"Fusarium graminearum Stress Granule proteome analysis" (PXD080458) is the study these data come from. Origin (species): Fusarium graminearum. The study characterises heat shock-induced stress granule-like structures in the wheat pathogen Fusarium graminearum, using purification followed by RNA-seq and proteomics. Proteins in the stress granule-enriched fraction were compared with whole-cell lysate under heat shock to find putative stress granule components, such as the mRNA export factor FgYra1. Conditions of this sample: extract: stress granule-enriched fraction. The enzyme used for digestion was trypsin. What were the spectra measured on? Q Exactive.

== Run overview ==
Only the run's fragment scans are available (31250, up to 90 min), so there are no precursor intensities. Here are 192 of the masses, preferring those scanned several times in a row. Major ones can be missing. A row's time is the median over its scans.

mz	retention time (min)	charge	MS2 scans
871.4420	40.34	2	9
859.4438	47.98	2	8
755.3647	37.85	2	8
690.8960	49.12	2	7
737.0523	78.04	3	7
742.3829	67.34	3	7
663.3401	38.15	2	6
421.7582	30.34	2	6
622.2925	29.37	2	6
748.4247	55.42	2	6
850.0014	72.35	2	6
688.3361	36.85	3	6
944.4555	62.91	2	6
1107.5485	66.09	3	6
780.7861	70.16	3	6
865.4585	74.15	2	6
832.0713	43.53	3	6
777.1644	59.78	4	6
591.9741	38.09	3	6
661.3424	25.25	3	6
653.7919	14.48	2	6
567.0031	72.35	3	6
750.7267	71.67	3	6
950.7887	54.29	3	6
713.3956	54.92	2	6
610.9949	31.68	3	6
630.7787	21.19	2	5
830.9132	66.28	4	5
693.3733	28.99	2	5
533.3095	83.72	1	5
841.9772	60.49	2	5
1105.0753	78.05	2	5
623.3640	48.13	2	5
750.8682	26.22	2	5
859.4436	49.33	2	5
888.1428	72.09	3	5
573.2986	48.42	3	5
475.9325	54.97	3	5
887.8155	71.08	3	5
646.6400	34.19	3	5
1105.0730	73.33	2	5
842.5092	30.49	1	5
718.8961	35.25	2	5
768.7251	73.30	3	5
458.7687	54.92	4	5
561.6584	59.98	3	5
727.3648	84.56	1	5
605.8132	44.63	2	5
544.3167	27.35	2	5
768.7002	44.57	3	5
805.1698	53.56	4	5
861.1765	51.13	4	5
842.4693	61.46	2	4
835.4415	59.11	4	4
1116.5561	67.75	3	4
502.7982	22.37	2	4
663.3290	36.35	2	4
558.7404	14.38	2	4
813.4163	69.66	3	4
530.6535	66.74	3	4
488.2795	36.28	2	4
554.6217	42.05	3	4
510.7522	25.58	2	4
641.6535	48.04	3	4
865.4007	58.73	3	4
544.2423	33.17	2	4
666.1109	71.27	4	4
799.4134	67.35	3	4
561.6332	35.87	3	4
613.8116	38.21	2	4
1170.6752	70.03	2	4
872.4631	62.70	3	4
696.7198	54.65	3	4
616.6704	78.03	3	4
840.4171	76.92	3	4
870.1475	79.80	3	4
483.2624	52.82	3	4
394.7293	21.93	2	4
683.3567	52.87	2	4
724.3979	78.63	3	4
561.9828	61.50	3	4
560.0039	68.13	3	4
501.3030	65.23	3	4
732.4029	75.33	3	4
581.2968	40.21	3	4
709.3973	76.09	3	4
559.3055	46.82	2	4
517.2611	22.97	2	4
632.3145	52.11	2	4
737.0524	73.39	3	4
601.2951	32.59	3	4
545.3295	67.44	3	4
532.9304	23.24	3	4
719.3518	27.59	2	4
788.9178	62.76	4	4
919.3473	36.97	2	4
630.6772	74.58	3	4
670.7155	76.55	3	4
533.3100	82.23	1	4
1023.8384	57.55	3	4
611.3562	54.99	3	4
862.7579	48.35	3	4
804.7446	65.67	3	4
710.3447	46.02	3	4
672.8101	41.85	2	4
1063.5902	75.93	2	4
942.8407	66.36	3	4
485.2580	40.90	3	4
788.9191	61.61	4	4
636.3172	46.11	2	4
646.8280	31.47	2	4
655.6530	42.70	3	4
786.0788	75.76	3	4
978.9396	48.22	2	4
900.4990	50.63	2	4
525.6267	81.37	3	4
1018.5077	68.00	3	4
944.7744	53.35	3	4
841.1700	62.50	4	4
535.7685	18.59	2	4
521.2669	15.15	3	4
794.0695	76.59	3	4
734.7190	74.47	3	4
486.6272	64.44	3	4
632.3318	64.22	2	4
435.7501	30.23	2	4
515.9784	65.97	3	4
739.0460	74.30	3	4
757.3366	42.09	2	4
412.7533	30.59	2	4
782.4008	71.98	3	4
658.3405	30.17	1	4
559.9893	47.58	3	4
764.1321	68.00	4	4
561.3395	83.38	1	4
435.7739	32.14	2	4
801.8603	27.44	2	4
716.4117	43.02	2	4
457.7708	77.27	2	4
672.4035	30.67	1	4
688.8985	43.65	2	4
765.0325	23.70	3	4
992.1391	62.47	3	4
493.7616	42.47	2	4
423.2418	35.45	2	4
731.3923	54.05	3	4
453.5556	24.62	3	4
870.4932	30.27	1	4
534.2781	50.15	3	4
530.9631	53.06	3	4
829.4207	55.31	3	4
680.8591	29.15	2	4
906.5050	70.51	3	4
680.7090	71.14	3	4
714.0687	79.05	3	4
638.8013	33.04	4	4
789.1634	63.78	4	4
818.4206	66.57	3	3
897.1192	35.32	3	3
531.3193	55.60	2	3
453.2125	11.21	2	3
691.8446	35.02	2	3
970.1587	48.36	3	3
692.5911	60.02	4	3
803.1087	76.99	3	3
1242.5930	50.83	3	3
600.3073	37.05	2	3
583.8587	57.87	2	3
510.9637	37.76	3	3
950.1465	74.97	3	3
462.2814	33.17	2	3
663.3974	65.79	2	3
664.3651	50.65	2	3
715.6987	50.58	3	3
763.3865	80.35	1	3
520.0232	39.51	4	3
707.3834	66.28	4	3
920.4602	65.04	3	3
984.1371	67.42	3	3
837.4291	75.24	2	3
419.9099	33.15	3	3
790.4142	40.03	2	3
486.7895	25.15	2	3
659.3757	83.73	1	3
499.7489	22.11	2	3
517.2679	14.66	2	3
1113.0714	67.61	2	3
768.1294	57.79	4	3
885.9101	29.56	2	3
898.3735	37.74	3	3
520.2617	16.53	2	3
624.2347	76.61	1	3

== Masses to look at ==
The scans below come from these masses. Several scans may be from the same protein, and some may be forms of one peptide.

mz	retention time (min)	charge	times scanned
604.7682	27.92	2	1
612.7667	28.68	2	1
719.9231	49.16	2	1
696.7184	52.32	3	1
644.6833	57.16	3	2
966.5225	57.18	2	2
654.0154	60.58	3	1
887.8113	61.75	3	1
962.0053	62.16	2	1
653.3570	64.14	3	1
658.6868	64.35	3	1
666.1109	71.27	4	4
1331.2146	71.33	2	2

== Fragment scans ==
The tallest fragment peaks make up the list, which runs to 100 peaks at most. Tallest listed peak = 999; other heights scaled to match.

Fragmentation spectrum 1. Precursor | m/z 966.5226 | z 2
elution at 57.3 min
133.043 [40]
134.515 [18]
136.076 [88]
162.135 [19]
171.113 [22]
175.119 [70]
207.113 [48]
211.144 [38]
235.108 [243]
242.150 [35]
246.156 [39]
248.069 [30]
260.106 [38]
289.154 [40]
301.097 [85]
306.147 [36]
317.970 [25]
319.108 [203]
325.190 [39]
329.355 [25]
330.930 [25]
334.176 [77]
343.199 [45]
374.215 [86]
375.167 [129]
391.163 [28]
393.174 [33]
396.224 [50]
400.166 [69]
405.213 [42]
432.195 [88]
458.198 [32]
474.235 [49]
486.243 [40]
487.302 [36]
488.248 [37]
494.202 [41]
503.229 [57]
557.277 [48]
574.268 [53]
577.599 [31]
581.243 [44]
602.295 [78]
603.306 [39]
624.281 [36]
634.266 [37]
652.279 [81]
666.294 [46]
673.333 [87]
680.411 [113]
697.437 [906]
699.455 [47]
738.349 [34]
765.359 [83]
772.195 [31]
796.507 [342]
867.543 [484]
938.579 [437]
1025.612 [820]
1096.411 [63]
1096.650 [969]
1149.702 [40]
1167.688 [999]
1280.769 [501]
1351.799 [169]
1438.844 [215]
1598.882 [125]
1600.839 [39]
Ions assigned:
| m/z | ion |
|---|---|
| 175.12 | y1 |
| 246.16 | y2 |
| 374.22 | y3 |
| 487.30 | y4 |
| 697.44 | y6 |
| 796.51 | y7 |
| 867.54 | y8 |
| 938.58 | y9 |
| 1025.61 | y10 |
| 1096.65 | y11 |
| 1167.69 | y12 |
| 1280.77 | y13 |
| 1351.80 | y14 |
| 1438.84 | y15 |
| 1598.88 | y16 |
| 235.11 | b2 |
| 334.18 | b3 |
| 581.24 | b5 |
| 652.28 | b6 |
| 765.36 | b7 |
| 680.41 | y6-NH3 |
| 634.27 | b6-H2O |
| 207.11 | a2 |
| 624.28 | a6 |
| 171.11 | AV internal |
| 211.14 | PL internal |
| 242.15 | LQ internal |
| 248.07 | C[Carbamidomethyl]S internal |
| 260.11 | VC[Carbamidomethyl] internal |
| 301.10 | C[Carbamidomethyl]SA-H2O internal |
| 319.11 | C[Carbamidomethyl]SA internal |
| 343.20 | SALA internal |
| 432.20 | C[Carbamidomethyl]SAL internal |
| 133.04 | C(cam) immonium |
| 136.08 | Y immonium |
Plausible peptides: {"YAVC[Carbamidomethyl]SALAASAAVPLLQAR": "99%"}

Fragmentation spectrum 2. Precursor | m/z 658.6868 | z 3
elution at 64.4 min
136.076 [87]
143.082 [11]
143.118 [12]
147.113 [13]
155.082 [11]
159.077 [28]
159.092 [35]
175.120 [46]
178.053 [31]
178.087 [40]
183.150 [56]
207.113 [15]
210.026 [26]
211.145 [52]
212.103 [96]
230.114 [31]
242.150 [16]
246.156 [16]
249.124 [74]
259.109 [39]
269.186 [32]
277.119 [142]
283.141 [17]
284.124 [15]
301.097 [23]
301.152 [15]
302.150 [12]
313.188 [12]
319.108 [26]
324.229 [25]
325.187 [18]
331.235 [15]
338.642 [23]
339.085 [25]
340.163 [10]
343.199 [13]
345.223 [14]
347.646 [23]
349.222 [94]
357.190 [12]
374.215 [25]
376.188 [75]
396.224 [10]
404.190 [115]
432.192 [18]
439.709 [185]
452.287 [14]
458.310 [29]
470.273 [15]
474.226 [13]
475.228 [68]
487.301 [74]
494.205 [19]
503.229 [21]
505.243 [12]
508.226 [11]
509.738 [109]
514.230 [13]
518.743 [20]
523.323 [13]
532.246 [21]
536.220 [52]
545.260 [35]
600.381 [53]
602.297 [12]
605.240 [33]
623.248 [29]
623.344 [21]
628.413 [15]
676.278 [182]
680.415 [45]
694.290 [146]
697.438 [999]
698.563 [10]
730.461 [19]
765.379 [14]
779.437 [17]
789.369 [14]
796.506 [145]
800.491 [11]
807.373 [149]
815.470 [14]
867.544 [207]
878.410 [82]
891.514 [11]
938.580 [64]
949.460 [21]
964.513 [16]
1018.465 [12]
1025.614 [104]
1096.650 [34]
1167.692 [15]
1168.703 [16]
Relative to scan 1, the neutral mass is about 42.01 Da heavier. Shared peaks include scan 1's y4, y6, y7, y8, y9, y10, y11 and y12. Moved by the same mass: that scan's b2 to 277.12, b3 to 376.19, b5 to 623.25, b6 to 694.29, b7 to 807.37.
Ions assigned:
| m/z | ion |
|---|---|
| 175.12 | y1 |
| 246.16 | y2 |
| 374.22 | y3 |
| 487.30 | y4 |
| 600.38 | y5 |
| 697.44 | y6 |
| 349.22 | y6++ |
| 796.51 | y7 |
| 867.54 | y8 |
| 938.58 | y9 |
| 1025.61 | y10 |
| 1096.65 | y11 |
| 1167.69 | y12 |
| 277.12 | b2 |
| 376.19 | b3 |
| 536.22 | b4 |
| 623.25 | b5 |
| 694.29 | b6 |
| 807.37 | b7 |
| 878.41 | b8 |
| 357.19 | y3-NH3 |
| 470.27 | y4-NH3 |
| 680.42 | y6-NH3 |
| 259.11 | b2-H2O |
| 605.24 | b5-H2O |
| 676.28 | b6-H2O |
| 789.37 | b7-H2O |
| 1018.47 | b10-H2O |
| 178.09 | a1 |
| 249.12 | a2 |
| 508.23 | a4 |
| 143.08 | AA internal |
| 159.08 | SA internal |
| 183.15 | PL-CO internal |
| 211.15 | PL internal |
| 212.10 | AAS-H2O internal |
| 230.11 | AAS internal |
| 242.15 | LQ internal |
| 301.10 | C[Carbamidomethyl]SA-H2O internal |
| 301.15 | AASA internal |
| 313.19 | LQA internal |
| 319.11 | C[Carbamidomethyl]SA internal |
| 324.23 | PLL internal |
| 343.20 | SALA internal |
| 432.19 | C[Carbamidomethyl]SAL internal |
| 452.29 | PLLQ internal |
| 523.32 | PLLQA internal |
| 136.08 | Y immonium |
| 1168.70 | y12 M+1 |
Plausible peptides: {"[Acetyl]-YAVC[Carbamidomethyl]SALAASAAVPLLQAR": "75%"}

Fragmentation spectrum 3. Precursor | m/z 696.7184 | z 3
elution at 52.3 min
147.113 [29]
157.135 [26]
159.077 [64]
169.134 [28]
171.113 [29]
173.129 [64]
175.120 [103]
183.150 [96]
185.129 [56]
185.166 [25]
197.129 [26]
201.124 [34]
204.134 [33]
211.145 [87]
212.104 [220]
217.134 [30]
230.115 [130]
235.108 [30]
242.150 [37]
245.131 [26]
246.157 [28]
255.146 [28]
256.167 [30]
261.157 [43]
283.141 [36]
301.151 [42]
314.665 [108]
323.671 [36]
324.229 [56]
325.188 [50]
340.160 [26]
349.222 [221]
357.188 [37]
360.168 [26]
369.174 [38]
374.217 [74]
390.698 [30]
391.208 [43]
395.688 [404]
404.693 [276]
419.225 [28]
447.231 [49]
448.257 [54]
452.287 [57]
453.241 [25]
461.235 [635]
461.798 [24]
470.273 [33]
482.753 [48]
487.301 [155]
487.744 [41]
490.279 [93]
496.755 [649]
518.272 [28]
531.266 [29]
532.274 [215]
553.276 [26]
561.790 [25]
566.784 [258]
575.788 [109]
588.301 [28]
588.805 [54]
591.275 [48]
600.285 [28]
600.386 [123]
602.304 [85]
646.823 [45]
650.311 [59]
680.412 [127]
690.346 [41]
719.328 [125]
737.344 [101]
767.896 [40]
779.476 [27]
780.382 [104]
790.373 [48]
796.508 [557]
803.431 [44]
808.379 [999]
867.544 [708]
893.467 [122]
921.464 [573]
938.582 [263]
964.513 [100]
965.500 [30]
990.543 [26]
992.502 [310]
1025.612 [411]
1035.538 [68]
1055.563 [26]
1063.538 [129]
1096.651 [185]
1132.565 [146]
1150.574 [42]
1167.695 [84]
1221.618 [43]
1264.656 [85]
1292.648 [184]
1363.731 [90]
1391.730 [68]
Compared with scan 1, this peptide measures about 156.10 Da heavier. Shared peaks include scan 1's y3, y4, y7, y8, y9, y10, y11 and y12. Shifted by that mass: that scan's b2 to 391.21 (b3 here), b3 to 490.28 (b4 here), b5 to 737.34 (b6 here), b6 to 808.38 (b7 here), b7 to 921.46 (b8 here).
Ions assigned:
| m/z | ion |
|---|---|
| 175.12 | y1 |
| 246.16 | y2 |
| 374.22 | y3 |
| 487.30 | y4 |
| 600.39 | y5 |
| 349.22 | y6++ |
| 796.51 | y7 |
| 867.54 | y8 |
| 938.58 | y9 |
| 1025.61 | y10 |
| 1096.65 | y11 |
| 1167.70 | y12 |
| 391.21 | b3 |
| 490.28 | b4 |
| 650.31 | b5 |
| 737.34 | b6 |
| 369.17 | b6++ |
| 808.38 | b7 |
| 404.69 | b7++ |
| 921.46 | b8 |
| 461.24 | b8++ |
| 992.50 | b9 |
| 496.76 | b9++ |
| 1063.54 | b10 |
| 532.27 | b10++ |
| 1150.57 | b11 |
| 575.79 | b11++ |
| 1221.62 | b12 |
| 1292.65 | b13 |
| 646.82 | b13++ |
| 357.19 | y3-NH3 |
| 470.27 | y4-NH3 |
| 680.41 | y6-NH3 |
| 779.48 | y7-NH3 |
| 719.33 | b6-H2O |
| 360.17 | b6-H2O++ |
| 790.37 | b7-H2O |
| 395.69 | b7-H2O++ |
| 487.74 | b9-H2O++ |
| 1132.57 | b11-H2O |
| 566.78 | b11-H2O++ |
| 602.30 | b12-H2O++ |
| 780.38 | a7 |
| 893.47 | a8 |
| 964.51 | a9 |
| 1035.54 | a10 |
| 1264.66 | a13 |
| 157.14 | AL-CO internal |
| 159.08 | SA internal |
| 169.13 | VP-CO internal |
| 171.11 | AV internal |
| 183.15 | PL-CO internal |
| 185.13 | AL internal |
| 197.13 | VP internal |
| 211.15 | PL internal |
| 212.10 | AAS-H2O internal |
| 230.12 | AAS internal |
| 235.11 | YA internal |
| 242.15 | LQ internal |
| 256.17 | ALA internal |
| 301.15 | AASA internal |
| 324.23 | PLL internal |
| 452.29 | PLLQ internal |
Plausible peptides: {"RYAVC[Carbamidomethyl]SALAASAAVPLLQAR": "99%"}

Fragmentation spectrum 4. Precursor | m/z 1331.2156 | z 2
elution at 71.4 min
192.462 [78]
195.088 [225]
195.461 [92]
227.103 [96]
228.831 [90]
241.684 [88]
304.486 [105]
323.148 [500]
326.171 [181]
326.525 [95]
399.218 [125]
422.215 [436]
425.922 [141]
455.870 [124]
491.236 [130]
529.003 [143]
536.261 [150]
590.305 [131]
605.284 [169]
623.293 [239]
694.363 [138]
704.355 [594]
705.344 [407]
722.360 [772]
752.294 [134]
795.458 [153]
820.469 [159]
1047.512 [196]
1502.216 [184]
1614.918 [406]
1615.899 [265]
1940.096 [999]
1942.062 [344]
Ions assigned:
| m/z | ion |
|---|---|
| 820.47 | y8 |
| 1614.92 | y16 |
| 1940.10 | y19 |
| 195.09 | b2 |
| 323.15 | b3 |
| 422.22 | b4 |
| 536.26 | b5 |
| 623.29 | b6 |
| 722.36 | b7 |
| 605.28 | b6-H2O |
| 704.36 | b7-H2O |
| 705.34 | b7-NH3 |
| 694.36 | a7 |
| 227.10 | PE internal |
| 326.17 | VPE internal |
Plausible peptides: {"GHQVNSVPEVPLVIDSAVFEAAAIAK": "90%"}

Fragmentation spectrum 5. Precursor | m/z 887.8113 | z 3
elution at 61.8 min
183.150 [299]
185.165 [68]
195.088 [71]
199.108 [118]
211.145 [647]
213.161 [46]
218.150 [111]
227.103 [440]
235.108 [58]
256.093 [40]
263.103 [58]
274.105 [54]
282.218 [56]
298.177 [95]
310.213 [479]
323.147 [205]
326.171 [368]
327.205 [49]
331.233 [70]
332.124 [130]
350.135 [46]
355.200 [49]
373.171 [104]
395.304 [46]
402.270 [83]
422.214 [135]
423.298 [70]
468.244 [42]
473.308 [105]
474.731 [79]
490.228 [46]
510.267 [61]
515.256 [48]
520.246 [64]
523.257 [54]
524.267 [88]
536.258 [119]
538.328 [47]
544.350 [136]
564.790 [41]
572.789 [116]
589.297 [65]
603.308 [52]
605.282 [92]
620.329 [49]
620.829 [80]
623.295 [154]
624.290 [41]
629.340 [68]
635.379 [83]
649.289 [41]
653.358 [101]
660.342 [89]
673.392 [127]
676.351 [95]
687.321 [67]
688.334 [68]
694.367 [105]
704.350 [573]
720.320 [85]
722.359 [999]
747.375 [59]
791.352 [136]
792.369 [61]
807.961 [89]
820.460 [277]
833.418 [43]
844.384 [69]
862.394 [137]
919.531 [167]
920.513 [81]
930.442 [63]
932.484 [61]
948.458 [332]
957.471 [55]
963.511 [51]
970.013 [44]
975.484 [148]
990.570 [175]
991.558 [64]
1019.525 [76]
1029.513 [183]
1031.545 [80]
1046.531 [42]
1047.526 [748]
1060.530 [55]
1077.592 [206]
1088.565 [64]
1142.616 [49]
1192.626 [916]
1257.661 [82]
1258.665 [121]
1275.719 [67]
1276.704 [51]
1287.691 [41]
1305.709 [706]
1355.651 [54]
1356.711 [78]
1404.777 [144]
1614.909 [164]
The same neutral mass as scan 4, at another charge, but 10 min earlier. Shared peaks include that scan's b2, b3, b4, b5, b6, b7, y8 and y16.
Ions assigned:
| m/z | ion |
|---|---|
| 218.15 | y2 |
| 331.23 | y3 |
| 402.27 | y4 |
| 473.31 | y5 |
| 544.35 | y6 |
| 673.39 | y7 |
| 820.46 | y8 |
| 919.53 | y9 |
| 990.57 | y10 |
| 1077.59 | y11 |
| 1192.63 | y12 |
| 1305.71 | y13 |
| 653.36 | y13++ |
| 1404.78 | y14 |
| 1614.91 | y16 |
| 807.96 | y16++ |
| 195.09 | b2 |
| 323.15 | b3 |
| 422.21 | b4 |
| 536.26 | b5 |
| 623.30 | b6 |
| 722.36 | b7 |
| 948.46 | b9 |
| 474.73 | b9++ |
| 1047.53 | b10 |
| 524.27 | b10++ |
| 572.79 | b11++ |
| 1257.66 | b12 |
| 629.34 | b12++ |
| 1356.71 | b13 |
| 1287.69 | y13-H2O |
| 694.37 | y14-NH3++ |
| 605.28 | b6-H2O |
| 704.35 | b7-H2O |
| 930.44 | b9-H2O |
| 1029.51 | b10-H2O |
| 515.26 | b10-H2O++ |
| 620.33 | b12-H2O++ |
| 620.83 | b12-NH3++ |
| 1019.53 | a10 |
| 183.15 | PL-CO internal |
| 185.17 | LV-CO internal |
| 199.11 | PE-CO internal |
| 211.15 | PL internal |
| 213.16 | LV internal |
| 227.10 | PE internal |
| 256.09 | DSA-H2O internal |
| 274.11 | DSA internal |
| 310.21 | VPL internal |
| 326.17 | VPE internal |
| 327.21 | AAAI internal |
| 373.17 | DSAV internal |
| 423.30 | PLVI internal |
| 538.33 | PLVID internal |
| 635.38 | PEVPLV internal |
| 1258.67 | b12 M+1 |
Plausible peptides: {"GHQVNSVPEVPLVIDSAVFEAAAIAK": "99%"}

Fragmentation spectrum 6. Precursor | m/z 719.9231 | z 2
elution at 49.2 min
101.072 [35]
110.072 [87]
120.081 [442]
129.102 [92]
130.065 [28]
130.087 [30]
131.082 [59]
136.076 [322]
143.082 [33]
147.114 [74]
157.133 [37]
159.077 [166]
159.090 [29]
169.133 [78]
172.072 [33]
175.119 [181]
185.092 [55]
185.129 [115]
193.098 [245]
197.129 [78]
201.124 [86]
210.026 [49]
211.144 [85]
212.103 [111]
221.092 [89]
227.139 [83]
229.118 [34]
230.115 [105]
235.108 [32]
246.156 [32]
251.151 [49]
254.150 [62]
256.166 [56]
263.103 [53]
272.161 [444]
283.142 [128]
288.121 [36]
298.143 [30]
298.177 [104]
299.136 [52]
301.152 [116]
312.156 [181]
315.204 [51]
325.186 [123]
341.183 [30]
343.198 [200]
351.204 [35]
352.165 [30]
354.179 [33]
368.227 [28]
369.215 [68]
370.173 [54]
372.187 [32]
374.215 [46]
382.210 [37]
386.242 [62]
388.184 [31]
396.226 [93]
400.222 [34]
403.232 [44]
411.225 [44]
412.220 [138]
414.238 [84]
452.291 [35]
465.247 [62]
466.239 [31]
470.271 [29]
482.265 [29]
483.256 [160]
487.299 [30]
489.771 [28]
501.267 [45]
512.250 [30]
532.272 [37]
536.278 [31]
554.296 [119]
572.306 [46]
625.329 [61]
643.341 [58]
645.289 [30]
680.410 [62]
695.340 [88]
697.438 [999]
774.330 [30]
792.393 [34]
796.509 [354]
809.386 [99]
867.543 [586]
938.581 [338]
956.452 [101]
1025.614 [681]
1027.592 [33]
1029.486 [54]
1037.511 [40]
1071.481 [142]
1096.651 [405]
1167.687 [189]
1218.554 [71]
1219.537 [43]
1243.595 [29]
Against scan 1, the neutral mass is about 493.20 Da lighter. Recurring here: that scan's y4, y6, y7, y8, y9, y10, y11 and y12. Shifted by that mass: that scan's b6 to 159.08 (b2 here), b7 to 272.16 (b3 here).
Ions assigned:
| m/z | ion |
|---|---|
| 175.12 | y1 |
| 246.16 | y2 |
| 374.22 | y3 |
| 487.30 | y4 |
| 697.44 | y6 |
| 796.51 | y7 |
| 867.54 | y8 |
| 938.58 | y9 |
| 1025.61 | y10 |
| 1096.65 | y11 |
| 1167.69 | y12 |
| 159.08 | b2 |
| 272.16 | b3 |
| 343.20 | b4 |
| 414.24 | b5 |
| 501.27 | b6 |
| 572.31 | b7 |
| 643.34 | b8 |
| 470.27 | y4-NH3 |
| 680.41 | y6-NH3 |
| 254.15 | b3-H2O |
| 325.19 | b4-H2O |
| 396.23 | b5-H2O |
| 483.26 | b6-H2O |
| 554.30 | b7-H2O |
| 625.33 | b8-H2O |
| 131.08 | a2 |
| 315.20 | a4 |
| 386.24 | a5 |
| 143.08 | AA internal |
| 157.13 | AL-CO internal |
| 169.13 | VP-CO internal |
| 185.13 | AL internal |
| 197.13 | VP internal |
| 211.14 | PL internal |
| 212.10 | AAS-H2O internal |
| 230.12 | AAS internal |
| 256.17 | ALA internal |
| 301.15 | AASA internal |
| 452.29 | PLLQ internal |
| 101.07 | Q immonium |
Plausible peptides: {"SALAASAAVPLLQAR": "99%"}

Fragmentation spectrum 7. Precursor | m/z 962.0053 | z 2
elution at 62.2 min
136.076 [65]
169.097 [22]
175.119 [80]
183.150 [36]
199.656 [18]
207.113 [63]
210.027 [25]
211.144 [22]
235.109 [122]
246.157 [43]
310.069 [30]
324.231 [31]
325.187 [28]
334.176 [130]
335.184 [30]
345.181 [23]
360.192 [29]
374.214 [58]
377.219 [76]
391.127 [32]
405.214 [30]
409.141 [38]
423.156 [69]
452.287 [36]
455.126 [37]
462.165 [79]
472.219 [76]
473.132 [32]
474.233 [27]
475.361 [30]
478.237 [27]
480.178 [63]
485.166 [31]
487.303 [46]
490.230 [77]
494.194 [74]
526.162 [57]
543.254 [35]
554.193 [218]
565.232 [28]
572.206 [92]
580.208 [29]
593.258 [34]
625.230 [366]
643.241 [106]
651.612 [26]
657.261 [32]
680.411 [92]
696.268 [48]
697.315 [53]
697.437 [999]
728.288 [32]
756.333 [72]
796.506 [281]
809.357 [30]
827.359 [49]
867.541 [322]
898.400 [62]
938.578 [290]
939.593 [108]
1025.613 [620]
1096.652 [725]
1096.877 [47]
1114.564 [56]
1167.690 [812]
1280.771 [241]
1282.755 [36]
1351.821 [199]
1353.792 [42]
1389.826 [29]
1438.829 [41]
Compared with scan 1, this peptide measures about 9.03 Da lighter. Recurring here: that scan's y8, y9, y10, y11, y12, y13, y14 and y15. Shifted by that mass: scan 1's b5 to 572.21, b6 to 643.24, b7 to 756.33.
Ions assigned:
| m/z | ion |
|---|---|
| 175.12 | y1 |
| 246.16 | y2 |
| 374.21 | y3 |
| 487.30 | y4 |
| 697.44 | y6 |
| 796.51 | y7 |
| 867.54 | y8 |
| 938.58 | y9 |
| 1025.61 | y10 |
| 1096.65 | y11 |
| 1167.69 | y12 |
| 1280.77 | y13 |
| 1351.82 | y14 |
| 1438.83 | y15 |
| 235.11 | b2 |
| 334.18 | b3 |
| 485.17 | b4 |
| 572.21 | b5 |
| 643.24 | b6 |
| 756.33 | b7 |
| 827.36 | b8 |
| 898.40 | b9 |
| 680.41 | y6-NH3 |
| 554.19 | b5-H2O |
| 625.23 | b6-H2O |
| 809.36 | b8-H2O |
| 207.11 | a2 |
| 183.15 | PL-CO internal |
| 211.14 | PL internal |
| 310.07 | C[Trioxidation]SA internal |
| 324.23 | PLL internal |
| 409.14 | AVC[Trioxidation]S internal |
| 423.16 | C[Trioxidation]SAL internal |
| 452.29 | PLLQ internal |
| 136.08 | Y immonium |
Plausible peptides: {"YAVC[Trioxidation]SALAASAAVPLLQAR": "90%"}

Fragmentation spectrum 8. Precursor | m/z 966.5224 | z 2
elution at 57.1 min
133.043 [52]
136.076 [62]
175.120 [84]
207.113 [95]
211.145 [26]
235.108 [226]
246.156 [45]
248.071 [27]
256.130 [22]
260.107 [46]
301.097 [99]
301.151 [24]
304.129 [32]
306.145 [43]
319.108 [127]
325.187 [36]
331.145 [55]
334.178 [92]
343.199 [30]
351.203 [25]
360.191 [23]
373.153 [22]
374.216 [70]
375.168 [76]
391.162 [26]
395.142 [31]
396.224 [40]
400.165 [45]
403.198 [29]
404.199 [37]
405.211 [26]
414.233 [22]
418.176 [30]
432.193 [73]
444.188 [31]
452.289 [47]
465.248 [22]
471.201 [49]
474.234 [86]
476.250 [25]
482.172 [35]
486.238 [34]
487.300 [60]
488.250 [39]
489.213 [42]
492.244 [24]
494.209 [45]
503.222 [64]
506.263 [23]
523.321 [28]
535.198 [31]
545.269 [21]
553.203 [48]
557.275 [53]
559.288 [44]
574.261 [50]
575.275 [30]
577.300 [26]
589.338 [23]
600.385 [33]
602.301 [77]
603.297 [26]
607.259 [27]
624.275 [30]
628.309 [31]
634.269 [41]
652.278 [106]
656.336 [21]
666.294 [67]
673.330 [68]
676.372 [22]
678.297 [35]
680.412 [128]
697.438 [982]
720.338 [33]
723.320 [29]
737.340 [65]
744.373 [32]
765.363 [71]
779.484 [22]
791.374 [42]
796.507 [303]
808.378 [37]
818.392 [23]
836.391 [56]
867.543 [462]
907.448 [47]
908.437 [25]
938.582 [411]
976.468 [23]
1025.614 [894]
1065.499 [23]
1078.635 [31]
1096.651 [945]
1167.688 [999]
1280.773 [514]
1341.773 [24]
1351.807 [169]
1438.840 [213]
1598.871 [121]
The same precursor as scan 1 and at about the same time. Shared peaks include scan 1's y9, y10, y11, y12, y13, y14, y15 and y16.
Ions assigned:
| m/z | ion |
|---|---|
| 175.12 | y1 |
| 246.16 | y2 |
| 374.22 | y3 |
| 487.30 | y4 |
| 600.39 | y5 |
| 697.44 | y6 |
| 796.51 | y7 |
| 867.54 | y8 |
| 938.58 | y9 |
| 1025.61 | y10 |
| 1096.65 | y11 |
| 1167.69 | y12 |
| 1280.77 | y13 |
| 1351.81 | y14 |
| 1438.84 | y15 |
| 1598.87 | y16 |
| 235.11 | b2 |
| 334.18 | b3 |
| 494.21 | b4 |
| 652.28 | b6 |
| 765.36 | b7 |
| 1065.50 | b11 |
| 680.41 | y6-NH3 |
| 779.48 | y7-NH3 |
| 1078.64 | y11-H2O |
| 634.27 | b6-H2O |
| 818.39 | b8-H2O |
| 976.47 | b10-H2O |
| 207.11 | a2 |
| 211.15 | PL internal |
| 248.07 | C[Carbamidomethyl]S internal |
| 260.11 | VC[Carbamidomethyl] internal |
| 301.10 | C[Carbamidomethyl]SA-H2O internal |
| 301.15 | AASA internal |
| 319.11 | C[Carbamidomethyl]SA internal |
| 331.15 | AVC[Carbamidomethyl] internal |
| 343.20 | SALA internal |
| 418.18 | AVC[Carbamidomethyl]S internal |
| 432.19 | C[Carbamidomethyl]SAL internal |
| 452.29 | PLLQ internal |
| 133.04 | C(cam) immonium |
| 136.08 | Y immonium |
Plausible peptides: {"YAVC[Carbamidomethyl]SALAASAAVPLLQAR": "99%"}

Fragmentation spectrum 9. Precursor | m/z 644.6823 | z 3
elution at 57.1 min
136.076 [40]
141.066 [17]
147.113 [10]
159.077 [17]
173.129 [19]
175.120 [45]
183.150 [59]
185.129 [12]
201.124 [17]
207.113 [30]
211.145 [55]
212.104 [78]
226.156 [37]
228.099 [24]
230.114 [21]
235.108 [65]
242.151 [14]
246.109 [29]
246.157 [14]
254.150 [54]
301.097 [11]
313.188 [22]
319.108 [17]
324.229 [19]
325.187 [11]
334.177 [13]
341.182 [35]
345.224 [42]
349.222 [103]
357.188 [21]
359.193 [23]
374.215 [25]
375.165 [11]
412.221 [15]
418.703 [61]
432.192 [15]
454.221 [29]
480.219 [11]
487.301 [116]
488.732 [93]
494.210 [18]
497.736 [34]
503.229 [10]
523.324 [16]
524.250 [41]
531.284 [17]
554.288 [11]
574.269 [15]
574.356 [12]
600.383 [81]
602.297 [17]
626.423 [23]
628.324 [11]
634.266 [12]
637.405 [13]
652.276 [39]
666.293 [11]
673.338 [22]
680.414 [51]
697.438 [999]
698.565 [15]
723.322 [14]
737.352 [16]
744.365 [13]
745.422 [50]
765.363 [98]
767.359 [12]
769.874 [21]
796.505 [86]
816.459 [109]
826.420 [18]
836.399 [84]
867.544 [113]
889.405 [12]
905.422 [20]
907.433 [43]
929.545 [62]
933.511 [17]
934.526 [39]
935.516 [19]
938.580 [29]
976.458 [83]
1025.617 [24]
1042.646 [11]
The same neutral mass as scan 8, at another charge and at about the same time. Shared peaks include scan 8's y3, y4, y5, y6, y7, y8, y9 and y10.
Ions assigned:
| m/z | ion |
|---|---|
| 175.12 | y1 |
| 246.16 | y2 |
| 374.22 | y3 |
| 487.30 | y4 |
| 600.38 | y5 |
| 697.44 | y6 |
| 349.22 | y6++ |
| 796.51 | y7 |
| 867.54 | y8 |
| 938.58 | y9 |
| 1025.62 | y10 |
| 235.11 | b2 |
| 334.18 | b3 |
| 494.21 | b4 |
| 652.28 | b6 |
| 765.36 | b7 |
| 836.40 | b8 |
| 907.43 | b9 |
| 357.19 | y3-NH3 |
| 680.41 | y6-NH3 |
| 634.27 | b6-H2O |
| 976.46 | b10-H2O |
| 207.11 | a2 |
| 141.07 | SA-H2O internal |
| 159.08 | SA internal |
| 183.15 | PL-CO internal |
| 185.13 | AL internal |
| 211.15 | PL internal |
| 212.10 | AAS-H2O internal |
| 230.11 | AAS internal |
| 242.15 | LQ internal |
| 301.10 | C[Carbamidomethyl]SA-H2O internal |
| 313.19 | LQA internal |
| 319.11 | C[Carbamidomethyl]SA internal |
| 324.23 | PLL internal |
| 432.19 | C[Carbamidomethyl]SAL internal |
| 523.32 | PLLQA internal |
| 136.08 | Y immonium |
Plausible peptides: {"YAVC[Carbamidomethyl]SALAASAAVPLLQAR": "99%"}
Another precursor seems to contribute: SGTLIATLADGLR [z=2] - b3 246.11, y3 345.22, b4 359.19, y7 745.42, y8 816.46, y9 929.55

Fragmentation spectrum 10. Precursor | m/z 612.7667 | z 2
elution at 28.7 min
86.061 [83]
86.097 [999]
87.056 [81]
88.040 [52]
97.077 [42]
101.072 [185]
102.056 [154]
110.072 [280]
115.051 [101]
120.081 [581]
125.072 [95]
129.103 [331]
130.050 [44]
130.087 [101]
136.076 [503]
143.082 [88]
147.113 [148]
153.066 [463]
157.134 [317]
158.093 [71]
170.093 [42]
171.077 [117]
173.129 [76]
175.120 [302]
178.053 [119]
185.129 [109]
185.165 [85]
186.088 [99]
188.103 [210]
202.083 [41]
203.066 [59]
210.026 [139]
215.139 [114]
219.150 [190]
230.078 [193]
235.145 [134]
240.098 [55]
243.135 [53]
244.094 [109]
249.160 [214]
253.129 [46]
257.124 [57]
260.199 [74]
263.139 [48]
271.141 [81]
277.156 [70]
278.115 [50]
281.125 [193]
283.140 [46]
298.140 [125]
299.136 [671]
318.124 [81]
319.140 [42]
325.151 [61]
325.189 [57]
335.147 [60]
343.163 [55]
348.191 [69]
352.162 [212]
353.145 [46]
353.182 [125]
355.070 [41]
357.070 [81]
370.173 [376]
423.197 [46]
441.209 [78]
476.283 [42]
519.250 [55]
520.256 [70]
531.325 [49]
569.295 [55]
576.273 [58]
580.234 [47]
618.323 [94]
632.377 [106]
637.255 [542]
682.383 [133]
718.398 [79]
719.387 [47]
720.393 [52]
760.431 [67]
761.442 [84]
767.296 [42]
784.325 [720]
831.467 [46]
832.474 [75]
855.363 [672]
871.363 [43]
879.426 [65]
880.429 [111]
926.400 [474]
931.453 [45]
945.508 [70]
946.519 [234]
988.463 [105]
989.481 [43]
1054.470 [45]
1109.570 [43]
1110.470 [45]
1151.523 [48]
Ions assigned:
| m/z | ion |
|---|---|
| 175.12 | y1 |
| 335.15 | y2 |
| 580.23 | y4 |
| 637.26 | y5 |
| 784.33 | y6 |
| 855.36 | y7 |
| 926.40 | y8 |
| 171.08 | b2 |
| 299.14 | b3 |
| 370.17 | b4 |
| 441.21 | b5 |
| 158.09 | y1-NH3 |
| 318.12 | y2-NH3 |
| 767.30 | y6-NH3 |
| 153.07 | b2-H2O |
| 281.13 | b3-H2O |
| 352.16 | b4-H2O |
| 353.15 | b4-NH3 |
| 423.20 | b5-H2O |
| 86.06 | a1 |
| 143.08 | a2 |
| 271.14 | a3 |
| 186.09 | GQ internal |
| 257.12 | GQA internal |
| 319.14 | FGN internal |
| 87.06 | N immonium |
| 101.07 | Q immonium |
| 120.08 | F immonium |
Plausible peptides: {"[Acetyl]-AGQAAFGNMC[Carbamidomethyl]R": "70%"}

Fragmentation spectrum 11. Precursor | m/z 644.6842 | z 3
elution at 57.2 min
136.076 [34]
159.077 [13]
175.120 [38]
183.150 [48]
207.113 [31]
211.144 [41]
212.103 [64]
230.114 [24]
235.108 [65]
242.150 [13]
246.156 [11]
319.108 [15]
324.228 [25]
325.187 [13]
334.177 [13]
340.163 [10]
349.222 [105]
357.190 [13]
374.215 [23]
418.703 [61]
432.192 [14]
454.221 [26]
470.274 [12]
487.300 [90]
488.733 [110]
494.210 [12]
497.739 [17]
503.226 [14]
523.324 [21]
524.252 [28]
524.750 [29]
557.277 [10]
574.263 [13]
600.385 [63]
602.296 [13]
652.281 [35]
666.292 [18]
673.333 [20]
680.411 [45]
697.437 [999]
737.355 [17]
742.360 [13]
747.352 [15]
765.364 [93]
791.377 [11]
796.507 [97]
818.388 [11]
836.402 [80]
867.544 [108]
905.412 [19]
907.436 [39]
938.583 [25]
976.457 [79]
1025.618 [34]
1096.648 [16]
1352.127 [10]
Same neutral mass as scan 1, in a different charge state and at about the same time. The peaks in common include scan 1's y3, y4, y6, y7, y8, y9, y10 and y11.
Ions assigned:
| m/z | ion |
|---|---|
| 175.12 | y1 |
| 246.16 | y2 |
| 374.22 | y3 |
| 487.30 | y4 |
| 600.39 | y5 |
| 697.44 | y6 |
| 349.22 | y6++ |
| 796.51 | y7 |
| 867.54 | y8 |
| 938.58 | y9 |
| 1025.62 | y10 |
| 1096.65 | y11 |
| 235.11 | b2 |
| 334.18 | b3 |
| 494.21 | b4 |
| 652.28 | b6 |
| 765.36 | b7 |
| 836.40 | b8 |
| 907.44 | b9 |
| 357.19 | y3-NH3 |
| 470.27 | y4-NH3 |
| 680.41 | y6-NH3 |
| 747.35 | b7-H2O |
| 818.39 | b8-H2O |
| 976.46 | b10-H2O |
| 207.11 | a2 |
| 159.08 | SA internal |
| 183.15 | PL-CO internal |
| 211.14 | PL internal |
| 212.10 | AAS-H2O internal |
| 230.11 | AAS internal |
| 242.15 | LQ internal |
| 319.11 | C[Carbamidomethyl]SA internal |
| 324.23 | PLL internal |
| 432.19 | C[Carbamidomethyl]SAL internal |
| 523.32 | PLLQA internal |
| 136.08 | Y immonium |
Plausible peptides: {"YAVC[Carbamidomethyl]SALAASAAVPLLQAR": "99%"}

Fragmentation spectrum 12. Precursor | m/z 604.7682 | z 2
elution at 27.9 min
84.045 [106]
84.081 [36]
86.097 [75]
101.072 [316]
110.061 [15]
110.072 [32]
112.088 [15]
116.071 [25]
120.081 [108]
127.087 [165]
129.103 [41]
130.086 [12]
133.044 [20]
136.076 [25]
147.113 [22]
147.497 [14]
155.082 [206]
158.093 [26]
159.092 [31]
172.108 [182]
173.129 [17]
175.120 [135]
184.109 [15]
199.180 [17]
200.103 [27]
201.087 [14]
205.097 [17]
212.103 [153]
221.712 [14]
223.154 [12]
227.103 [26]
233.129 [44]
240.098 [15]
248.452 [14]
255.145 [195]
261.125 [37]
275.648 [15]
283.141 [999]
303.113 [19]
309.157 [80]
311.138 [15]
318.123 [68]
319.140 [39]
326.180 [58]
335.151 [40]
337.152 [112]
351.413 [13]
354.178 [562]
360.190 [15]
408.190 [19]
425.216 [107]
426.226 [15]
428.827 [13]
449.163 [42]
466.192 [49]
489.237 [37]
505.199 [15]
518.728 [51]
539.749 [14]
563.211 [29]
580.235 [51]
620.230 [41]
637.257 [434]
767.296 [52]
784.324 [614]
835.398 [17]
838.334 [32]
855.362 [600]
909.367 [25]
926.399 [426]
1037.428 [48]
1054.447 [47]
Ions assigned:
| m/z | ion |
|---|---|
| 175.12 | y1 |
| 335.15 | y2 |
| 466.19 | y3 |
| 580.24 | y4 |
| 637.26 | y5 |
| 784.32 | y6 |
| 855.36 | y7 |
| 926.40 | y8 |
| 155.08 | b2 |
| 283.14 | b3 |
| 354.18 | b4 |
| 425.22 | b5 |
| 158.09 | y1-NH3 |
| 318.12 | y2-NH3 |
| 449.16 | y3-NH3 |
| 563.21 | y4-NH3 |
| 620.23 | y5-NH3 |
| 767.30 | y6-NH3 |
| 838.33 | y7-NH3 |
| 909.37 | y8-NH3 |
| 1037.43 | y9-NH3 |
| 337.15 | b4-NH3 |
| 408.19 | b5-NH3 |
| 127.09 | a2 |
| 255.15 | a3 |
| 172.11 | QA-CO internal |
| 200.10 | QA internal |
| 205.10 | FG internal |
| 303.11 | GNM internal |
| 319.14 | FGN internal |
| 84.05 | Q-NH3 immonium |
| 101.07 | Q immonium |
| 112.09 | R-NH3 immonium |
| 120.08 | F immonium |
| 133.04 | C(cam) immonium |
Plausible peptides: {"[Delta:H(2)C(2)]-AGQAAFGNMC[Carbamidomethyl]R": "90%"}

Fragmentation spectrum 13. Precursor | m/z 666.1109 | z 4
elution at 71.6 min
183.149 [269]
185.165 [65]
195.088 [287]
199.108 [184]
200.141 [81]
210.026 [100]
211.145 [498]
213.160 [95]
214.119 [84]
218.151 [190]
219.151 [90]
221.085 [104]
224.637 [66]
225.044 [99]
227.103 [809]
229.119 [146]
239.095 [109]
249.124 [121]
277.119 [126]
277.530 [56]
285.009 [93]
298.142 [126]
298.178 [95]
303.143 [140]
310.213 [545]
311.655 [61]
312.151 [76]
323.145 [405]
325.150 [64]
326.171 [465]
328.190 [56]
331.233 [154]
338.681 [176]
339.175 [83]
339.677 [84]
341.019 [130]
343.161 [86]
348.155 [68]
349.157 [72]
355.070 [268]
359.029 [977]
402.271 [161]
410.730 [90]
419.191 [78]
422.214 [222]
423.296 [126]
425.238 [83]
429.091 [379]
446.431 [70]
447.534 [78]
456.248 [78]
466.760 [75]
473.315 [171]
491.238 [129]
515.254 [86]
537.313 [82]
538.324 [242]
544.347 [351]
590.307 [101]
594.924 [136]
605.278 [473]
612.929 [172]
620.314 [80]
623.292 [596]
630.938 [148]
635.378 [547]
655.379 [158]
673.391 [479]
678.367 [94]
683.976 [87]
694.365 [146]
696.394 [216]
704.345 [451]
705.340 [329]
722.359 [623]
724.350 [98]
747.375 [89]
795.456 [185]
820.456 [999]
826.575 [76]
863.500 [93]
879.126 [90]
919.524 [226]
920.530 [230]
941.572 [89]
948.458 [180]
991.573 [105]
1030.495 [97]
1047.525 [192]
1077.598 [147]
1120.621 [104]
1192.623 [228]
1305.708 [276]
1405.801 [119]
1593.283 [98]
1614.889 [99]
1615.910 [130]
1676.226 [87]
The same neutral mass as scan 4, in a different charge state and at about the same time. The peaks in common include scan 4's b2, b3, b4, b6, b7, y8 and y16.
Ions assigned:
| m/z | ion |
|---|---|
| 218.15 | y2 |
| 331.23 | y3 |
| 402.27 | y4 |
| 473.32 | y5 |
| 544.35 | y6 |
| 673.39 | y7 |
| 820.46 | y8 |
| 410.73 | y8++ |
| 919.52 | y9 |
| 1077.60 | y11 |
| 1192.62 | y12 |
| 1305.71 | y13 |
| 1614.89 | y16 |
| 1120.62 | y22++ |
| 195.09 | b2 |
| 323.15 | b3 |
| 422.21 | b4 |
| 623.29 | b6 |
| 312.15 | b6++ |
| 722.36 | b7 |
| 948.46 | b9 |
| 1047.53 | b10 |
| 200.14 | y2-H2O |
| 655.38 | y7-H2O |
| 328.19 | y7-H2O++ |
| 605.28 | b6-H2O |
| 303.14 | b6-H2O++ |
| 704.35 | b7-H2O |
| 705.34 | b7-NH3 |
| 1030.50 | b10-NH3 |
| 515.25 | b10-H2O++ |
| 694.37 | a7 |
| 183.15 | PL-CO internal |
| 185.17 | LV-CO internal |
| 199.11 | PE-CO internal |
| 211.15 | PL internal |
| 213.16 | LV internal |
| 214.12 | VN internal |
| 227.10 | PE internal |
| 229.12 | EV internal |
| 249.12 | FE-CO internal |
| 277.12 | FE internal |
| 310.21 | VPL internal |
| 326.17 | VPE internal |
| 343.16 | EAAA internal |
| 348.16 | FEA internal |
| 419.19 | FEAA internal |
| 423.30 | PLVI internal |
| 425.24 | VPEV internal |
| 538.32 | PLVID internal |
| 635.38 | PEVPLV internal |
| 920.53 | y9 M+1 |
Plausible peptides: {"GHQVNSVPEVPLVIDSAVFEAAAIAK": "99%"}

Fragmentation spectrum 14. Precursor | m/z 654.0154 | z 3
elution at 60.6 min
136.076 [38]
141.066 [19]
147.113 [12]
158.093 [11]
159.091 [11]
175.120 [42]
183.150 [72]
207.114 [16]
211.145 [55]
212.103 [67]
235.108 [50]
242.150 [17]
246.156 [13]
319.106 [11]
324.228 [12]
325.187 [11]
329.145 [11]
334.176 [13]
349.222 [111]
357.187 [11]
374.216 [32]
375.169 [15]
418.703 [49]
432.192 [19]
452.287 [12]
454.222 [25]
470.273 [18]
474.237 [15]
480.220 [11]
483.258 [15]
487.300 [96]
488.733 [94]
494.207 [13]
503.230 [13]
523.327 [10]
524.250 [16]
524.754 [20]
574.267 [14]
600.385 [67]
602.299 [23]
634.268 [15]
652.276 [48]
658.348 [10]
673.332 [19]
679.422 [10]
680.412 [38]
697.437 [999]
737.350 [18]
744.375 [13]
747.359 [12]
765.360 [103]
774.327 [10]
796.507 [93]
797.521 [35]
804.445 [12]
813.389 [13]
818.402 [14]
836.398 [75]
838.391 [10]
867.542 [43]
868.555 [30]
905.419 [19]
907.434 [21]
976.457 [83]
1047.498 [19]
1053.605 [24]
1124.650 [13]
Relative to scan 11, this peptide measures about 27.99 Da heavier. The peaks in common include that scan's y2, y3, y4, y5, y6, y6++, y7 and y8. Shifted by that mass: that scan's y10 to 1053.61, y11 to 1124.65.
Ions assigned:
| m/z | ion |
|---|---|
| 175.12 | y1 |
| 246.16 | y2 |
| 374.22 | y3 |
| 487.30 | y4 |
| 600.39 | y5 |
| 697.44 | y6 |
| 349.22 | y6++ |
| 796.51 | y7 |
| 867.54 | y8 |
| 1053.61 | y10 |
| 1124.65 | y11 |
| 235.11 | b2 |
| 334.18 | b3 |
| 494.21 | b4 |
| 652.28 | b6 |
| 765.36 | b7 |
| 836.40 | b8 |
| 907.43 | b9 |
| 158.09 | y1-NH3 |
| 357.19 | y3-NH3 |
| 470.27 | y4-NH3 |
| 680.41 | y6-NH3 |
| 634.27 | b6-H2O |
| 207.11 | a2 |
| 183.15 | PL-CO internal |
| 211.15 | PL internal |
| 242.15 | LQ internal |
| 319.11 | C[Carbamidomethyl]SA internal |
| 324.23 | PLL internal |
| 329.15 | AAS[Formyl]A internal |
| 432.19 | C[Carbamidomethyl]SAL internal |
| 452.29 | PLLQ internal |
| 523.33 | PLLQA internal |
| 136.08 | Y immonium |
Plausible peptides: {"YAVC[Carbamidomethyl]SALAAS[Formyl]AAVPLLQAR": "80%"}

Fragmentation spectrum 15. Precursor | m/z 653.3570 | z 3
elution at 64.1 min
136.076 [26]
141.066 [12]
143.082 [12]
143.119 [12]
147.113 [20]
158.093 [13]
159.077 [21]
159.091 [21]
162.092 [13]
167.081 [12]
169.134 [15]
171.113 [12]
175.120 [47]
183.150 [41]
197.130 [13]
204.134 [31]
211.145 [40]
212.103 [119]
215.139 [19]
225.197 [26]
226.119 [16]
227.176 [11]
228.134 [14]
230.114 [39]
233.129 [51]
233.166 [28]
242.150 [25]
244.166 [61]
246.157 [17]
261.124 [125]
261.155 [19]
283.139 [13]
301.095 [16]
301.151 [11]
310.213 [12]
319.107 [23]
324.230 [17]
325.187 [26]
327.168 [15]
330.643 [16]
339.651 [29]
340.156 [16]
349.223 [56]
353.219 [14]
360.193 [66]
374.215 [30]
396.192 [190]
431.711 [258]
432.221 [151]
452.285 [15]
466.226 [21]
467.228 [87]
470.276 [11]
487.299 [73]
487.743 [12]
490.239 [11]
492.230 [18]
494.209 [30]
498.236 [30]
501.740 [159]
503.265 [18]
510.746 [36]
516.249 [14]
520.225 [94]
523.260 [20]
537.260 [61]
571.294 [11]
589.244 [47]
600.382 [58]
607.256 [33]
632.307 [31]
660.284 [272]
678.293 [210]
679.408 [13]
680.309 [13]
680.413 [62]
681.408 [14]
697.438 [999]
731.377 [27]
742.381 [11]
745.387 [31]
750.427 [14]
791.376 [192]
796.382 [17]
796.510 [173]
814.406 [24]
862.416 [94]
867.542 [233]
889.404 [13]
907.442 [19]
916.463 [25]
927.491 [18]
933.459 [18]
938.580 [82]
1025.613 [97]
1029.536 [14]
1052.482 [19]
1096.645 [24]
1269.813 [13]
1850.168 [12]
Against scan 11, the neutral mass is about 26.02 Da heavier. Recurring here: scan 11's y5, y6, y6++, y7, y8, y9, y10 and y11. Moved by the same mass: that scan's b2 to 261.12, b3 to 360.19, b4 to 520.23, b6 to 678.29, b7 to 791.38.
Ions assigned:
| m/z | ion |
|---|---|
| 175.12 | y1 |
| 246.16 | y2 |
| 374.22 | y3 |
| 487.30 | y4 |
| 600.38 | y5 |
| 697.44 | y6 |
| 349.22 | y6++ |
| 796.51 | y7 |
| 867.54 | y8 |
| 938.58 | y9 |
| 1025.61 | y10 |
| 1096.65 | y11 |
| 261.12 | b2 |
| 360.19 | b3 |
| 520.23 | b4 |
| 607.26 | b5 |
| 678.29 | b6 |
| 791.38 | b7 |
| 862.42 | b8 |
| 933.46 | b9 |
| 158.09 | y1-NH3 |
| 470.28 | y4-NH3 |
| 680.41 | y6-NH3 |
| 589.24 | b5-H2O |
| 660.28 | b6-H2O |
| 162.09 | a1 |
| 233.13 | a2 |
| 492.23 | a4 |
| 141.07 | SA-H2O internal |
| 143.08 | AA internal |
| 143.12 | AV-CO internal |
| 159.08 | SA internal |
| 169.13 | VP-CO internal |
| 171.11 | AV internal |
| 183.15 | PL-CO internal |
| 197.13 | VP internal |
| 211.15 | PL internal |
| 212.10 | AAS-H2O internal |
| 227.18 | LL internal |
| 230.11 | AAS internal |
| 242.15 | LQ internal |
| 301.10 | C[Carbamidomethyl]SA-H2O internal |
| 301.15 | AASA internal |
| 310.21 | VPL internal |
| 319.11 | C[Carbamidomethyl]SA internal |
| 324.23 | PLL internal |
| 452.29 | PLLQ internal |
| 136.08 | Y immonium |
Plausible peptides: {"[Delta:H(2)C(2)]-YAVC[Carbamidomethyl]SALAASAAVPLLQAR": "80%"}

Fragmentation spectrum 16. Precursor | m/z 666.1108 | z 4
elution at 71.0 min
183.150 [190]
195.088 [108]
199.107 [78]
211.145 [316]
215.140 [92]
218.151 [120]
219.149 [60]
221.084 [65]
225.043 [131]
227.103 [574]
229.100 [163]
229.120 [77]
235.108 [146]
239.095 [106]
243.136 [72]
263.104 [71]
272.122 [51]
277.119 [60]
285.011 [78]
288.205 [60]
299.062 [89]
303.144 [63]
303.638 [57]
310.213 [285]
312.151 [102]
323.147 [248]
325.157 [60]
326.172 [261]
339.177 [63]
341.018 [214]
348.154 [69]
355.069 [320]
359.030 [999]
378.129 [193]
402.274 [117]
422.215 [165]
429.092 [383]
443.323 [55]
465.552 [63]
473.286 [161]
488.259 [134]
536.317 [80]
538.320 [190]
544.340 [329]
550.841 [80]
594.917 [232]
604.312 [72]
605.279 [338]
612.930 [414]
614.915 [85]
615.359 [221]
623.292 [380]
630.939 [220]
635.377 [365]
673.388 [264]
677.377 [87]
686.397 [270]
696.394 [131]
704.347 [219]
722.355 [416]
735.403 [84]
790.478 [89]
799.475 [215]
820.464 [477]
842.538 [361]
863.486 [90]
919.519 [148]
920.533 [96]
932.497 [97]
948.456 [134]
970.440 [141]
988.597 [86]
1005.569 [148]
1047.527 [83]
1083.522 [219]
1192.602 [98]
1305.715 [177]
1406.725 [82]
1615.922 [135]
The same precursor as scan 13. The peaks in common include scan 13's y2, y4, y6, y7, y8, y9, y12 and y13.
Ions assigned:
| m/z | ion |
|---|---|
| 218.15 | y2 |
| 402.27 | y4 |
| 544.34 | y6 |
| 673.39 | y7 |
| 820.46 | y8 |
| 919.52 | y9 |
| 1192.60 | y12 |
| 1305.72 | y13 |
| 195.09 | b2 |
| 323.15 | b3 |
| 422.22 | b4 |
| 623.29 | b6 |
| 312.15 | b6++ |
| 722.36 | b7 |
| 948.46 | b9 |
| 1047.53 | b10 |
| 735.40 | b14++ |
| 605.28 | b6-H2O |
| 303.14 | b6-H2O++ |
| 303.64 | b6-NH3++ |
| 704.35 | b7-H2O |
| 310.21 | VPL internal |
| 326.17 | VPE internal |
| 348.15 | FEA internal |
| 635.38 | PEVPLV internal |
Plausible peptides: {"GHQVNSVPEVPLVIDSAVFEAAAIAK": "99%"}

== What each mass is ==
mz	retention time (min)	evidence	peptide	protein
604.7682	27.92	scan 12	[Delta:H(2)C(2)]-AGQAAFGNMC[Carbamidomethyl]R	Large ribosomal subunit protein uL4 C-terminal domain-containing protein (A0A9N8NJJ1)
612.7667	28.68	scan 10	[Acetyl]-AGQAAFGNMC[Carbamidomethyl]R (uncertain)	Large ribosomal subunit protein uL4 C-terminal domain-containing protein (A0A9N8NJJ1), if the peptide is right
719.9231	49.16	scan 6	SALAASAAVPLLQAR	Large ribosomal subunit protein uL4 C-terminal domain-containing protein (A0A9N8NJJ1)
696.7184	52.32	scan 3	RYAVC[Carbamidomethyl]SALAASAAVPLLQAR	Large ribosomal subunit protein uL4 C-terminal domain-containing protein (A0A9N8NJJ1)
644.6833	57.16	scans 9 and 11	YAVC[Carbamidomethyl]SALAASAAVPLLQAR	Large ribosomal subunit protein uL4 C-terminal domain-containing protein (A0A9N8NJJ1)
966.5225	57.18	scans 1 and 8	YAVC[Carbamidomethyl]SALAASAAVPLLQAR	Large ribosomal subunit protein uL4 C-terminal domain-containing protein (A0A9N8NJJ1)
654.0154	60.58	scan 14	YAVC[Carbamidomethyl]SALAAS[Formyl]AAVPLLQAR (uncertain)	Large ribosomal subunit protein uL4 C-terminal domain-containing protein (A0A9N8NJJ1), if the peptide is right
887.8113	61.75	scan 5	GHQVNSVPEVPLVIDSAVFEAAAIAK	Large ribosomal subunit protein uL4 C-terminal domain-containing protein (A0A9N8NJJ1)
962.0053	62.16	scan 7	YAVC[Trioxidation]SALAASAAVPLLQAR	Large ribosomal subunit protein uL4 C-terminal domain-containing protein (A0A9N8NJJ1)
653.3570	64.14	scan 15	[Delta:H(2)C(2)]-YAVC[Carbamidomethyl]SALAASAAVPLLQAR (uncertain)	Large ribosomal subunit protein uL4 C-terminal domain-containing protein (A0A9N8NJJ1), if the peptide is right
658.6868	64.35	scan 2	[Acetyl]-YAVC[Carbamidomethyl]SALAASAAVPLLQAR (uncertain)	Large ribosomal subunit protein uL4 C-terminal domain-containing protein (A0A9N8NJJ1), if the peptide is right
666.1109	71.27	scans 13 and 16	GHQVNSVPEVPLVIDSAVFEAAAIAK	Large ribosomal subunit protein uL4 C-terminal domain-containing protein (A0A9N8NJJ1)
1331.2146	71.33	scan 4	GHQVNSVPEVPLVIDSAVFEAAAIAK	Large ribosomal subunit protein uL4 C-terminal domain-containing protein (A0A9N8NJJ1)

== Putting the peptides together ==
- Scans 1, 3, 4, 5, 6, 7, 8, 9, 11, 12, 13 and 16: 5 peptides of Large ribosomal subunit protein uL4 C-terminal domain-containing protein (MDCFG202_LOCUS206396, A0A9N8NJJ1, Gibberella zeae). These scans cover residues 1168-1178 and 1202-1247 of its 1434 residues. Scans 2, 10, 14 and 15 may belong here too.